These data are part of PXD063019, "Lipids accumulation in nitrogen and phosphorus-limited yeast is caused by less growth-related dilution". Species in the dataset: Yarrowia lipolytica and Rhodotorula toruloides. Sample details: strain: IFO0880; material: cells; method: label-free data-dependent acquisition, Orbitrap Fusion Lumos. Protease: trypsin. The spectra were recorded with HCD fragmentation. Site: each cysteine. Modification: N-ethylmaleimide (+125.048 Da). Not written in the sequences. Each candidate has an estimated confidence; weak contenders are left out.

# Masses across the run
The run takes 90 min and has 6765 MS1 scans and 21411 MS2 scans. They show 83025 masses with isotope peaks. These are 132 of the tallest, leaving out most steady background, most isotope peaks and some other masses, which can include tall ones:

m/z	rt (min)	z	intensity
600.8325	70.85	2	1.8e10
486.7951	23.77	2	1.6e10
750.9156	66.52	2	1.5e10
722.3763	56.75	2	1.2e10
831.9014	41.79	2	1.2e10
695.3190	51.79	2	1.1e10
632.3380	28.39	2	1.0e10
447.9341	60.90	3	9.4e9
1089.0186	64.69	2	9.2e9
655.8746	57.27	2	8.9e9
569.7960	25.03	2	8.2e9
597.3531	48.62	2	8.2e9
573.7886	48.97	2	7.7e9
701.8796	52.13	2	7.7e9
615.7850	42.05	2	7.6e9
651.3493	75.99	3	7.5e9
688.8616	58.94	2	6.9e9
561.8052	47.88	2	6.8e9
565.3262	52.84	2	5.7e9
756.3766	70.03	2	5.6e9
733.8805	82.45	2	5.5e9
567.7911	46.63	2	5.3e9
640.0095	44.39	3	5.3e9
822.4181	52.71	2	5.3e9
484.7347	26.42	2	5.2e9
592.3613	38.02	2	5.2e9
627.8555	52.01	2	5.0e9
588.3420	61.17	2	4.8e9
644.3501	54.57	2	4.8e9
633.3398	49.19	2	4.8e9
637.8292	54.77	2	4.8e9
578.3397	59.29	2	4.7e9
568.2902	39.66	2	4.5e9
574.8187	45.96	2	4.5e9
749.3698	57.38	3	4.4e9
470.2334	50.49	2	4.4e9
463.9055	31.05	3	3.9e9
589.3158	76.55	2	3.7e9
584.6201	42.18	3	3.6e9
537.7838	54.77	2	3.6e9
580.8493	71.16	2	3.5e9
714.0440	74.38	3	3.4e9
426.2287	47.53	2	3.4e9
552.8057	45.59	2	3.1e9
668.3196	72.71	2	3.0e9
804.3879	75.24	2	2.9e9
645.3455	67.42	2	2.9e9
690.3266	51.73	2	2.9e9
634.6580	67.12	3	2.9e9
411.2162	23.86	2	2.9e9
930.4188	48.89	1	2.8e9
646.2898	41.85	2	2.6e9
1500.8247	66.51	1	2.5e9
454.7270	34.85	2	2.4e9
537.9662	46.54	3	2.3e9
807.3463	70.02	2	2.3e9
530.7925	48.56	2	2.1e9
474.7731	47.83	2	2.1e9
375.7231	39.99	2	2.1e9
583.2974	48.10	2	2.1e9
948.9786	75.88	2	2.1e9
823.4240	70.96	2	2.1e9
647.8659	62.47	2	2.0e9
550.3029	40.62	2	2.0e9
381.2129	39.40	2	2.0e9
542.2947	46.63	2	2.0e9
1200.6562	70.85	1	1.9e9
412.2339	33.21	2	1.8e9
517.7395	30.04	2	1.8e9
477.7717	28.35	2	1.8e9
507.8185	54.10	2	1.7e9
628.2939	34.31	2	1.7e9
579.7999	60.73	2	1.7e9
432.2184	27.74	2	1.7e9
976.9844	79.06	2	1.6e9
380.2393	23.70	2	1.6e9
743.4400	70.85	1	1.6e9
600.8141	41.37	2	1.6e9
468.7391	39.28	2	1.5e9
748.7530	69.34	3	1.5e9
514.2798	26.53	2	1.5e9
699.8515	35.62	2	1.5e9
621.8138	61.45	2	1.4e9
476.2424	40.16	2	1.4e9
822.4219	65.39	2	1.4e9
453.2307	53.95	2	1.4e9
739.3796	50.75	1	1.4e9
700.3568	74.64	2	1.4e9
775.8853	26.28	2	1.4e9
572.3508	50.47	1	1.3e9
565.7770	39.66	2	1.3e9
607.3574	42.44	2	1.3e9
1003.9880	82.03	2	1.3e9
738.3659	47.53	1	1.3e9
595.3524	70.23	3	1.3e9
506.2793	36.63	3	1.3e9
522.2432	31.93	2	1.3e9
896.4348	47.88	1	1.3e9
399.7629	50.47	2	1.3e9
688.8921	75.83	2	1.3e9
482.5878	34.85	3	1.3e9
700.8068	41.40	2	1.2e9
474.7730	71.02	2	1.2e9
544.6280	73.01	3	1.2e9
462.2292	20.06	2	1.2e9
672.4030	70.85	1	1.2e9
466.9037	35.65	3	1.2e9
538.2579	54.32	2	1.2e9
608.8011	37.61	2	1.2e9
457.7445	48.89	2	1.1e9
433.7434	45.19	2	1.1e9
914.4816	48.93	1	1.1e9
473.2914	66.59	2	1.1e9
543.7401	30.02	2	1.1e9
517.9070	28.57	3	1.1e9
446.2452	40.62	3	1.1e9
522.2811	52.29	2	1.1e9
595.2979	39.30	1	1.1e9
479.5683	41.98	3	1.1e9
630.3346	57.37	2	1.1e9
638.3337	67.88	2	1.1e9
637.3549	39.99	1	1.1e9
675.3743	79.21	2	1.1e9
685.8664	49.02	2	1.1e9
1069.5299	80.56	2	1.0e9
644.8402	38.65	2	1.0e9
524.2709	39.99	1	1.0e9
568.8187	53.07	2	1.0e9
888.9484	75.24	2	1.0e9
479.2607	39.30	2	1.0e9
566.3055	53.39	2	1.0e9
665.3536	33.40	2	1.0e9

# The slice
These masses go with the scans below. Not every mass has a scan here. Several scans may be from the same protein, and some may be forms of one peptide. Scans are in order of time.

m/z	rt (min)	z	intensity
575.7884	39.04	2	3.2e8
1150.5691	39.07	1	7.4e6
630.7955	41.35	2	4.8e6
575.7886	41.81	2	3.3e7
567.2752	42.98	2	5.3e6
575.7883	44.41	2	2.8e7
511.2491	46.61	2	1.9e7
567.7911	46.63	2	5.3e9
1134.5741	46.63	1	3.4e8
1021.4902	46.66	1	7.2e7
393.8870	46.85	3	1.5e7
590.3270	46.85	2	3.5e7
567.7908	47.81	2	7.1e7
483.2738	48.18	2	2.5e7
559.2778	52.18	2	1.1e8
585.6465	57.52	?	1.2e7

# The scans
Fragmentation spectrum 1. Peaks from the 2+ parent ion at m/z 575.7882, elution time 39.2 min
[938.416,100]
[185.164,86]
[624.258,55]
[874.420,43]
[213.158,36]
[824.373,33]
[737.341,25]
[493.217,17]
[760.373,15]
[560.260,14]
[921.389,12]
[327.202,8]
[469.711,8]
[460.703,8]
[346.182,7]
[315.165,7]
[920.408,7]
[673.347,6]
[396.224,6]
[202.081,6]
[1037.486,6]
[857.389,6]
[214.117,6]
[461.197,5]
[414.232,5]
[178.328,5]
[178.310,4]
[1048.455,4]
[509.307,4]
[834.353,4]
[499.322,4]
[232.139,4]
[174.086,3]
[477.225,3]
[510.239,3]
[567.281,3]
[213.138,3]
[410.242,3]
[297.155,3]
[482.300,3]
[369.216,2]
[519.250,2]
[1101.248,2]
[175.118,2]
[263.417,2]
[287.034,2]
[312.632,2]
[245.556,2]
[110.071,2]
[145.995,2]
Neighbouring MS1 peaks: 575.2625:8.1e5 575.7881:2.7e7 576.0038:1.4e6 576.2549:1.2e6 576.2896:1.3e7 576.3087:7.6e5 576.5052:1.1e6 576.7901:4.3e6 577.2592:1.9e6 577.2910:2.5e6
Peak labels:
mz,ion
938.416,y8
185.164,a2
624.258,y5
874.420,y8-64
213.158,b2
824.373,y7
737.341,y6
493.217,y4
760.373,y7-64
560.260,y5-64
921.389,y8-17
327.202,b3
469.711,y8(2+)
460.703,y8-18(2+)
346.182,y3
315.165,internal NSL
920.408,y8-18
673.347,y6-64
396.224,b4-18
202.081,internal NS
1037.486,y9
214.117,internal VN
461.197,y8-17(2+)
414.232,b4
509.307,b5-18
232.139,y2
174.086,internal NS-28
510.239,y9-18(2+)
567.281,precursor-17(2+)
297.155,internal NSL-18
519.250,y9(2+)
175.118,y1
312.632,y5(2+)
Assignment: LVNSLMM[+15.9949]NGR
Certainty: 95%
Also possible: LVNSLM[+15.9949]MNGR (prob. 5%)
Same sequence; the site is what is uncertain.

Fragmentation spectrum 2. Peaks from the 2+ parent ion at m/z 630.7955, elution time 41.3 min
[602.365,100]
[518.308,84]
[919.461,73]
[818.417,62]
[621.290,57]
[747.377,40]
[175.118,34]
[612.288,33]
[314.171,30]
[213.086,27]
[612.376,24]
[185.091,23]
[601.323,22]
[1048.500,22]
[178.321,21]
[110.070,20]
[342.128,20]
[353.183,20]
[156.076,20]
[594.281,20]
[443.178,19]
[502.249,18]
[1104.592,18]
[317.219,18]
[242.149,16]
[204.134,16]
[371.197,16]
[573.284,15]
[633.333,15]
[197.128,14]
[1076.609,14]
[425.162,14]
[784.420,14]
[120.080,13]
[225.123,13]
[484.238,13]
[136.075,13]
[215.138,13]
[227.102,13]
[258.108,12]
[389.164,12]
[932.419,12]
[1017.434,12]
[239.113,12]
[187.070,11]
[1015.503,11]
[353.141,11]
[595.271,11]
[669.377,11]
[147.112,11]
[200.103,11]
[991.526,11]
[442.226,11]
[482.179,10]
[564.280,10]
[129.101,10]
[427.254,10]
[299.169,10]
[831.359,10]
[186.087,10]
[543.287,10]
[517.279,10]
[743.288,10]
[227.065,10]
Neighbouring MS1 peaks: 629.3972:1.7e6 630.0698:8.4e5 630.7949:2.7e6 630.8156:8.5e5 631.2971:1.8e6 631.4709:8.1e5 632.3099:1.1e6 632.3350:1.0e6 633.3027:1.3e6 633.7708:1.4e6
Peak labels: nothing assigned
Assignment: unidentified

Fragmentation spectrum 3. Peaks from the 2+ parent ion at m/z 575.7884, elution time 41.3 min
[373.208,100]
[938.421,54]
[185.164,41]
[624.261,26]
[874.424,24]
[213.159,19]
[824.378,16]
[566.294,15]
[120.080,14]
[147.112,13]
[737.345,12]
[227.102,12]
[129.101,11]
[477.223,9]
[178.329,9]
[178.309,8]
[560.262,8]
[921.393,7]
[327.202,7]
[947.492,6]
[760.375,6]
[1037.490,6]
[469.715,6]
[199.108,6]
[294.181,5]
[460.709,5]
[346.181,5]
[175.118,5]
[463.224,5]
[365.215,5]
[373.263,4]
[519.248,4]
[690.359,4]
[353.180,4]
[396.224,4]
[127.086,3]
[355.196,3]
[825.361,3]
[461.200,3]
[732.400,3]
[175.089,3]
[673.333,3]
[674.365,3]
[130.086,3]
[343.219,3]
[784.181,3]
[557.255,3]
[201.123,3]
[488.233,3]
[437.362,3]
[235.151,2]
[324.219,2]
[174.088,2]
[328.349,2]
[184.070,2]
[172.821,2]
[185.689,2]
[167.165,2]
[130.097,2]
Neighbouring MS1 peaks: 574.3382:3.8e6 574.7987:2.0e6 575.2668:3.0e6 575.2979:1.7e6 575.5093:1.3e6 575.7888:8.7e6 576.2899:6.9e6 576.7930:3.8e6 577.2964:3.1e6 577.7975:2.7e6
The same precursor as scan 1, but 2 min later. A modification may sit on another residue here, which would move the fragments between the two sites. Shared peaks include scan 1's y3, y5, y6, y7, y8, y8(2+), y9 and y9(2+).
Peak labels:
mz,ion
938.421,y8
185.164,a2
624.261,y5
874.424,y8-64
213.159,b2
824.378,y7
737.345,y6
477.223,y4
560.262,y5-64
921.393,y8-17
327.202,b3
760.375,y7-64
1037.490,y9
469.715,y8(2+)
460.709,y8-18(2+)
346.181,y3
175.118,y1
519.248,y9(2+)
396.224,b4-18
461.200,y8-17(2+)
674.365,b6
201.123,internal SL
Assignment: LVNSLM[+15.9949]MNGR
Certainty: 95%
Also possible: nothing close

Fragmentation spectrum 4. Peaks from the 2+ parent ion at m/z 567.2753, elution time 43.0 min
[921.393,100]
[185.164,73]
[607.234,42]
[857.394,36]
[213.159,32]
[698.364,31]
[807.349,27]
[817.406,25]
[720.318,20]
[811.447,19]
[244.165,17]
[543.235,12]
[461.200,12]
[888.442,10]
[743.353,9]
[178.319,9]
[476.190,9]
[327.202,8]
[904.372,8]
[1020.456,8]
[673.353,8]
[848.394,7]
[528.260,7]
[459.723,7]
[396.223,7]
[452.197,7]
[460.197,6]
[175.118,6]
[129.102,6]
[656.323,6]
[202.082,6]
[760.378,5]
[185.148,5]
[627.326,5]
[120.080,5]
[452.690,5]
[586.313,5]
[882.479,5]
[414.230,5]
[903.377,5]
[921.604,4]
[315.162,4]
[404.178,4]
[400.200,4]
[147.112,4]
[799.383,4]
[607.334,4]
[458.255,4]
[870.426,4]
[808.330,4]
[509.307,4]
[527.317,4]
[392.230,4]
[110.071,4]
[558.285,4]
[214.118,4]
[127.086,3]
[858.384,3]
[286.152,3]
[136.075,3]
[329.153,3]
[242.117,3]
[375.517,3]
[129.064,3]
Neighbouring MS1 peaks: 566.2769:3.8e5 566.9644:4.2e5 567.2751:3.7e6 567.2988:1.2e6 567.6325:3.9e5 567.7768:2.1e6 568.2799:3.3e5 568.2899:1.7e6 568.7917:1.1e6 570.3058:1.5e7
Relative to scan 1, the neutral mass is about 17.03 Da lighter. The peaks in common include scan 1's b2, b3, b4 and y1. Moved by the same mass: that scan's y3 to 329.153, y4 to 476.190, y5 to 607.234, y6 to 720.318, y7 to 807.349.
Peak labels:
mz,ion
921.393,y8
185.164,a2
607.234,y5
857.394,y8-64
213.159,b2
807.349,y7
720.318,y6
543.235,y5-64
461.200,y8(2+)
743.353,y7-64
476.190,y4
327.202,b3
904.372,y8-17
1020.456,y9
396.223,b4-18
452.197,y8-18(2+)
175.118,y1
202.082,internal NS
452.690,y8-17(2+)
414.230,b4
903.377,y8-18
404.178,y7(2+)
509.307,b5-18
527.317,b5
214.118,internal VN
329.153,y3
Assignment: LVNSLMM[+15.9949]N[-17.0265]GR
Certainty: 55%
Also possible: LVNSLM[+15.9949]MN[-17.0265]GR (prob. 15%)
Same sequence; the site is what is uncertain.

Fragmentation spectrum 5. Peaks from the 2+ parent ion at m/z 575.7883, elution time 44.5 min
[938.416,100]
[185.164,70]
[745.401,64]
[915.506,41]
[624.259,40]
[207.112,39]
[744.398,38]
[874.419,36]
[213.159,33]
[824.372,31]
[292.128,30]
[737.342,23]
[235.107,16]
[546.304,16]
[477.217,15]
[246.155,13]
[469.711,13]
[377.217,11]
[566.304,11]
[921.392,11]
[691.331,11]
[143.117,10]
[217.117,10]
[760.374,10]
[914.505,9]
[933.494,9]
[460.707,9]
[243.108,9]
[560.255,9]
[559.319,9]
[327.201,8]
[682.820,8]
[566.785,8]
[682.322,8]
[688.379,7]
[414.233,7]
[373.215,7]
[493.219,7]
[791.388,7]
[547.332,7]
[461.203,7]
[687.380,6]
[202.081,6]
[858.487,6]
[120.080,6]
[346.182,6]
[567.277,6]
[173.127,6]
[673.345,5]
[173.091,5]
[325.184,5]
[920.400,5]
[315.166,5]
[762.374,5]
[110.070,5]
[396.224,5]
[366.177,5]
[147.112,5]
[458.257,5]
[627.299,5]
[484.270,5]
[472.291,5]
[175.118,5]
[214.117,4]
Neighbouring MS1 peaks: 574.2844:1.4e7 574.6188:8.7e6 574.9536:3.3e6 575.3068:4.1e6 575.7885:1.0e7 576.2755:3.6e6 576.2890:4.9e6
Same precursor as scan 3, but 3 min later. The peaks in common include that scan's y1, y3, y4, y5, y6, y7, y8 and y8(2+).
Peak labels:
mz,ion
938.416,y8
185.164,a2
624.259,y5
874.419,y8-64
213.159,b2
824.372,y7
737.342,y6
477.217,y4
469.711,y8(2+)
921.392,y8-17
760.374,y7-64
460.707,y8-18(2+)
560.255,y5-64
327.201,b3
566.785,precursor-18(2+)
414.233,b4
461.203,y8-17(2+)
202.081,internal NS
346.182,y3
567.277,precursor-17(2+)
673.345,y6-64
920.400,y8-18
315.166,internal NSL
396.224,b4-18
175.118,y1
214.117,internal VN
Assignment: LVNSLM[+15.9949]MNGR
Certainty: 55%
Also possible: LVNSLMM[+15.9949]NGR (prob. 45%)
Same sequence; the site is what is uncertain.

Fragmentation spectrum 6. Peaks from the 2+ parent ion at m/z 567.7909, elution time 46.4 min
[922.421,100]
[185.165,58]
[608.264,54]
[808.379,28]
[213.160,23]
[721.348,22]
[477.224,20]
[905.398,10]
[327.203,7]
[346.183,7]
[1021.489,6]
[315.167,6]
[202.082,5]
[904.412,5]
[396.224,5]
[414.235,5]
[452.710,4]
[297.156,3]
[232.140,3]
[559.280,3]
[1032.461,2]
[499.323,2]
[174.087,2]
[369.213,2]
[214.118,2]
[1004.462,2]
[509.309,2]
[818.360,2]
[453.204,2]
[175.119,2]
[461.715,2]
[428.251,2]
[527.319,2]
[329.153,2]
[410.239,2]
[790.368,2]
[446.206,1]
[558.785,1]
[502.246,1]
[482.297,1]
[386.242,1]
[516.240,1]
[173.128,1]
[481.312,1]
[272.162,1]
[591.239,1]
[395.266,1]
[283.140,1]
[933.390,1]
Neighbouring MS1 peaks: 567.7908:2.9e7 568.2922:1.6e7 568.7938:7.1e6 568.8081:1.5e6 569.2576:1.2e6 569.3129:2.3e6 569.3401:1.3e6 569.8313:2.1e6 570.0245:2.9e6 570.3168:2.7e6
Against scan 1, this peptide measures about 15.99 Da lighter. The peaks in common include scan 1's b2, b3, b4, y1, y2 and y3. Moved by the same mass: scan 1's y4 to 477.224, y5 to 608.264, y6 to 721.348, y7 to 808.379, y8 to 922.421.
Peak labels:
mz,ion
922.421,y8
185.165,a2
608.264,y5
808.379,y7
213.160,b2
721.348,y6
477.224,y4
905.398,y8-17
327.203,b3
346.183,y3
1021.489,y9
315.167,internal NSL
202.082,internal NS
904.412,y8-18
396.224,b4-18
414.235,b4
452.710,y8-18(2+)
297.156,internal NSL-18
232.140,y2
559.280,precursor-17(2+)
499.323,a5
174.087,internal NS-28
214.118,internal VN
1004.462,y9-17
509.309,b5-18
453.204,y8-17(2+)
175.119,y1
461.715,y8(2+)
527.319,b5
329.153,y3-17
790.368,y7-18
446.206,internal NSLM
558.785,precursor-18(2+)
502.246,y9-18(2+)
386.242,a4
591.239,y5-17
Assignment: LVNSLMMNGR
Certainty: 99%
Also possible: nothing close

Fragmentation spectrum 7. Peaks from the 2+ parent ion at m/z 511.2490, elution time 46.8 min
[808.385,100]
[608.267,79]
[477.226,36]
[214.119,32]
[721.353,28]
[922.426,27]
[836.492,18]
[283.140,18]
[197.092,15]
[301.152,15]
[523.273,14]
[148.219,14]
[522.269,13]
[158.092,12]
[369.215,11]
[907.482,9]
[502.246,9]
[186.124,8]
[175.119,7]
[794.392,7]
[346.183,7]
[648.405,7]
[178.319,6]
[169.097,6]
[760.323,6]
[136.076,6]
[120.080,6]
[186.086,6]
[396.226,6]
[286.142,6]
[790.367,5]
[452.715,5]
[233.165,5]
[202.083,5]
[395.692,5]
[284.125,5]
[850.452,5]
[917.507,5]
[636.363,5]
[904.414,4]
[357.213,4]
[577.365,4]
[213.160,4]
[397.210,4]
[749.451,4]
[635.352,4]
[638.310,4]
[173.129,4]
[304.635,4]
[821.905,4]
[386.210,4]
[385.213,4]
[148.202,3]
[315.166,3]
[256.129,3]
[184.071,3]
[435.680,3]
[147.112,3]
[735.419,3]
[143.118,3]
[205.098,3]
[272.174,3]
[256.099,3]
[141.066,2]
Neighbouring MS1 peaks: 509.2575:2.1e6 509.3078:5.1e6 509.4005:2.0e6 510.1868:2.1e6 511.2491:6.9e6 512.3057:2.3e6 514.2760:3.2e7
Compared with scan 6, this peptide measures about 113.08 Da lighter. The two peak together, so the shorter may have broken off the longer in the ion source. The peaks in common include scan 6's y1, y3, y4, y5, y6, y7 and y8. Shifted by that mass: scan 6's b3 to 214.119 (b2 here), b4 to 301.152 (b3 here).
Peak labels:
mz,ion
808.385,y7
608.267,y5
477.226,y4
214.119,b2
721.353,y6
922.426,y8
283.140,b3-18
197.092,b2-17
301.152,b3
158.092,y1-17
502.246,precursor-18(2+)
186.124,a2
175.119,y1
346.183,y3
396.226,b4-18
790.367,b7
452.715,y8-18(2+)
202.083,internal NS
395.692,y7-18(2+)
284.125,b3-17
904.414,y8-18
397.210,b4-17
304.635,y5(2+)
315.166,internal NSL
184.071,internal NS-18
Assignment: VNSLMMNGR
Certainty: 99%
Also possible: nothing close

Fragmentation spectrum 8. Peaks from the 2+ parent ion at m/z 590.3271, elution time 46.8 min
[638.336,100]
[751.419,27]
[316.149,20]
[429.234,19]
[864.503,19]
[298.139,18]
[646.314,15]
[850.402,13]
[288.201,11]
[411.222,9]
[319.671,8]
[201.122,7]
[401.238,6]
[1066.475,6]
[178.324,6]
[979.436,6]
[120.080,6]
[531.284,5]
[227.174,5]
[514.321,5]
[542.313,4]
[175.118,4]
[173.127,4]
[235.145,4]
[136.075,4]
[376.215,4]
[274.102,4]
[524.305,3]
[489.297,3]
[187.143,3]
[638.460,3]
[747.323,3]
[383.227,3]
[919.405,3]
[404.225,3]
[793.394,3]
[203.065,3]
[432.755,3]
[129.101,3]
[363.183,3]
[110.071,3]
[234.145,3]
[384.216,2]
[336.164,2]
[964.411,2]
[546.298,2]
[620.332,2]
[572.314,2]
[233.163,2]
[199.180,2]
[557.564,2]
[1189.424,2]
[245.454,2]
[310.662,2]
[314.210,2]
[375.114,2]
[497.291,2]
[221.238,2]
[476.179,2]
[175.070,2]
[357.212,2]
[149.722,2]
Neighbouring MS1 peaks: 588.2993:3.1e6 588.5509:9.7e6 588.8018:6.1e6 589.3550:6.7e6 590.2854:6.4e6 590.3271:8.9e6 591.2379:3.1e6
Peak labels:
mz,ion
638.336,y6
751.419,y7
316.149,b3
429.234,b4
864.503,y8
298.139,b3-18
411.222,b4-18
319.671,y6(2+)
201.122,internal SI
401.238,a4
227.174,internal IL
514.321,a5
542.313,b5
175.118,y1
173.127,internal SI-28
376.215,y7(2+)
524.305,b5-18
489.297,y9(2+)
404.225,y4
203.065,b2
432.755,y8(2+)
110.071,immonium H
336.164,internal PHT
199.180,internal IL-28
310.662,y6-18(2+)
175.070,a2
Assignment: N[+0.9840]SILLPHTAGR
Certainty: 98%
Also possible: nothing close

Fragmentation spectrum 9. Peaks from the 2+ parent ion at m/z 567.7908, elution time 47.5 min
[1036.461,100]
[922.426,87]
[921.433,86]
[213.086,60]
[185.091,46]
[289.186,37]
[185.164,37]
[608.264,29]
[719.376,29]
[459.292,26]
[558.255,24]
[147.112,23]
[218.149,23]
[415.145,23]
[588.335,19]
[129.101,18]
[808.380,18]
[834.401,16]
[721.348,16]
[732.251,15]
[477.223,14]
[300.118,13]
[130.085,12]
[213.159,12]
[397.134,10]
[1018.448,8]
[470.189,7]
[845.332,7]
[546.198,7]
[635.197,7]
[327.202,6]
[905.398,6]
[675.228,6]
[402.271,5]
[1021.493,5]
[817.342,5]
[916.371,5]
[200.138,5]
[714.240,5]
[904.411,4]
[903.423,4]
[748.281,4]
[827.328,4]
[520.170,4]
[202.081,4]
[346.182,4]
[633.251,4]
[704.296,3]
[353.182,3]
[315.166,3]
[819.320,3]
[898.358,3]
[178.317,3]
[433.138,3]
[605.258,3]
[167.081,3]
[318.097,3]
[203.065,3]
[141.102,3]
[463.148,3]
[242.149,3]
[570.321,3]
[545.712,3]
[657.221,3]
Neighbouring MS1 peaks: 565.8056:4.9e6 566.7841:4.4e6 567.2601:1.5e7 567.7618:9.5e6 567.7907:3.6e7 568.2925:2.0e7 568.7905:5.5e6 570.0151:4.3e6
The same precursor as scan 6. The peaks in common include scan 6's b3, y3, y4, y5, y6, y7, y8 and y9.
Peak labels:
mz,ion
922.426,y8
185.164,a2
608.264,y5
808.380,y7
721.348,y6
477.223,y4
213.159,b2
327.202,b3
905.398,y8-17
1021.493,y9
904.411,y8-18
346.182,y3
315.166,internal NSL
Assignment: LVNSLMMNGR
Certainty: 99%
Also possible: nothing close

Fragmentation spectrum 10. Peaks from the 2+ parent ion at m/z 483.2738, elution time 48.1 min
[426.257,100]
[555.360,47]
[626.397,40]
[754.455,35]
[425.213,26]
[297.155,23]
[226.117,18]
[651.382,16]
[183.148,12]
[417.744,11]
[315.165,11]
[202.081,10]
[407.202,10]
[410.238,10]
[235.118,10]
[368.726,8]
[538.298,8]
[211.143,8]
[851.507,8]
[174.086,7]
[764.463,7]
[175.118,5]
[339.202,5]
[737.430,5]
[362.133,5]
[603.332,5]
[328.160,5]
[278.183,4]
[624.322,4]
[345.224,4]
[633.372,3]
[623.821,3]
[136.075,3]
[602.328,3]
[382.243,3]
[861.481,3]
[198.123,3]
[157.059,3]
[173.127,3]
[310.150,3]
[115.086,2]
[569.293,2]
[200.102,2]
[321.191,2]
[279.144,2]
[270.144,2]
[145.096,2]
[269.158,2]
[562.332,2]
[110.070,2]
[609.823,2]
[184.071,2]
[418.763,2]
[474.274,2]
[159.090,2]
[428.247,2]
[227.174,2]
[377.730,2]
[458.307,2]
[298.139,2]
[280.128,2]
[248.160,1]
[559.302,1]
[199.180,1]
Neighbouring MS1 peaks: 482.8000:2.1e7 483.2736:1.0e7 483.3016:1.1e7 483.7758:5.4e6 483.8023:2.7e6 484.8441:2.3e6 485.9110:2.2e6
Peak labels:
mz,ion
426.257,y8(2+)
425.213,y4
297.155,b3-18
651.382,y6
183.148,internal LP-28
315.165,b3
202.081,b2
407.202,y4-18
410.238,b4-18
235.118,internal PH
538.298,y5
211.143,internal LP
851.507,y8
174.086,a2
764.463,y7
328.160,y3
633.372,y6-18
310.150,y3-18
110.070,immonium H
184.071,b2-18
474.274,precursor-18(2+)
428.247,b4
227.174,internal IL
298.139,b3-17
199.180,internal IL-28
Assignment: NSILLPHTA
Certainty: 99%
Also possible: nothing close

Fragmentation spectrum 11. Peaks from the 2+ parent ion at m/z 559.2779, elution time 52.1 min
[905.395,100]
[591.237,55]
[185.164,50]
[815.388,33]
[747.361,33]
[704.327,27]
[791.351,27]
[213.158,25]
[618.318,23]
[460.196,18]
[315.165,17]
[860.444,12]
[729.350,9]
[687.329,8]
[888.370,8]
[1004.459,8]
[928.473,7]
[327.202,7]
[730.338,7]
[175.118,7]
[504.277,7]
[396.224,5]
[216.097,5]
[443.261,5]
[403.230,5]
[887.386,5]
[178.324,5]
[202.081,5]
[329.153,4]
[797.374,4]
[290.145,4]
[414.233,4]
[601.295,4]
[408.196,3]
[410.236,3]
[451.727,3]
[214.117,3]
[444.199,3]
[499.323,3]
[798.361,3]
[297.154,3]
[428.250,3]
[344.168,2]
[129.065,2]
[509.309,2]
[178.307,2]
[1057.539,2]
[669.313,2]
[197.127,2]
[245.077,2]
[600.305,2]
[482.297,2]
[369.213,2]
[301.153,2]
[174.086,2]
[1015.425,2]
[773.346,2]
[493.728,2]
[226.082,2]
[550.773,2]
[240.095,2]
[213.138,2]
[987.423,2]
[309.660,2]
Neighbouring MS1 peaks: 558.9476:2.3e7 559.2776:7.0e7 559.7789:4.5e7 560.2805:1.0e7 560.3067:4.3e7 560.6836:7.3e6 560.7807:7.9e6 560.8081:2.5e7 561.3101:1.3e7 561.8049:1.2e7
Compared with scan 9, the neutral mass is about 17.03 Da lighter. Shared peaks include that scan's b2 and b3. Shifted by that mass: scan 9's y3 to 329.153, y4 to 460.196, y5 to 591.237, y6 to 704.327, y7 to 791.351.
Peak labels:
mz,ion
905.395,y8
591.237,y5
185.164,a2
704.327,y6
791.351,y7
213.158,b2
460.196,y4
315.165,internal NSL
888.370,y8-17
1004.459,y9
327.202,b3
175.118,y1
396.224,b4-18
887.386,y8-18
202.081,internal NS
329.153,y3
414.233,b4
214.117,internal VN
444.199,y8-18(2+)
297.154,internal NSL-18
509.309,b5-18
174.086,internal NS-28
773.346,y7-18
493.728,y9-18(2+)
987.423,y9-17
Assignment: LVNSLMMN[-17.0265]GR
Certainty: 70%
Also possible: nothing close

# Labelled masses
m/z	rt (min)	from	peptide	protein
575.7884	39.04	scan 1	LVNSLMM[+15.9949]NGR (site uncertain)	40S ribosomal protein s5 (A0A511KD00)
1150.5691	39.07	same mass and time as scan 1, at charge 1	LVNSLMM[+15.9949]NGR (site uncertain)	40S ribosomal protein s5 (A0A511KD00)
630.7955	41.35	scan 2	not assigned	-
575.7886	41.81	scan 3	LVNSLM[+15.9949]MNGR	40S ribosomal protein s5 (A0A511KD00)
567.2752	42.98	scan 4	LVNSLMM[+15.9949]N[-17.0265]GR (uncertain)	40S ribosomal protein s5 (A0A511KD00), if the peptide is right
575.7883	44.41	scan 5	LVNSLM[+15.9949]MNGR (site uncertain)	40S ribosomal protein s5 (A0A511KD00)
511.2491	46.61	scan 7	VNSLMMNGR	40S ribosomal protein s5 (A0A511KD00)
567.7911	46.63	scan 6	LVNSLMMNGR	40S ribosomal protein s5 (A0A511KD00)
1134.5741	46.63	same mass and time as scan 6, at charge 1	LVNSLMMNGR	40S ribosomal protein s5 (A0A511KD00)
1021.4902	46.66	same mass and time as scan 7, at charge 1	VNSLMMNGR	40S ribosomal protein s5 (A0A511KD00)
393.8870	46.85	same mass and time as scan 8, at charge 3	N[+0.9840]SILLPHTAGR	40S ribosomal protein s5 (A0A511KD00)
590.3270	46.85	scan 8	N[+0.9840]SILLPHTAGR	40S ribosomal protein s5 (A0A511KD00)
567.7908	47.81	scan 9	LVNSLMMNGR	40S ribosomal protein s5 (A0A511KD00)
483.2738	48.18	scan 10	NSILLPHTA	40S ribosomal protein s5 (A0A511KD00)
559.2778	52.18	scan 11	LVNSLMMN[-17.0265]GR (uncertain)	40S ribosomal protein s5 (A0A511KD00), if the peptide is right
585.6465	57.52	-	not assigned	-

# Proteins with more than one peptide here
- Scans 1, 3, 5, 6, 7, 8, 9 and 10: 4 peptides of 40S ribosomal protein s5 (Rt10032_c05g2268, A0A511KD00). These scans cover residues 72-82 and 99-108 of its 231 residues. Scans 4 and 11 may belong here too.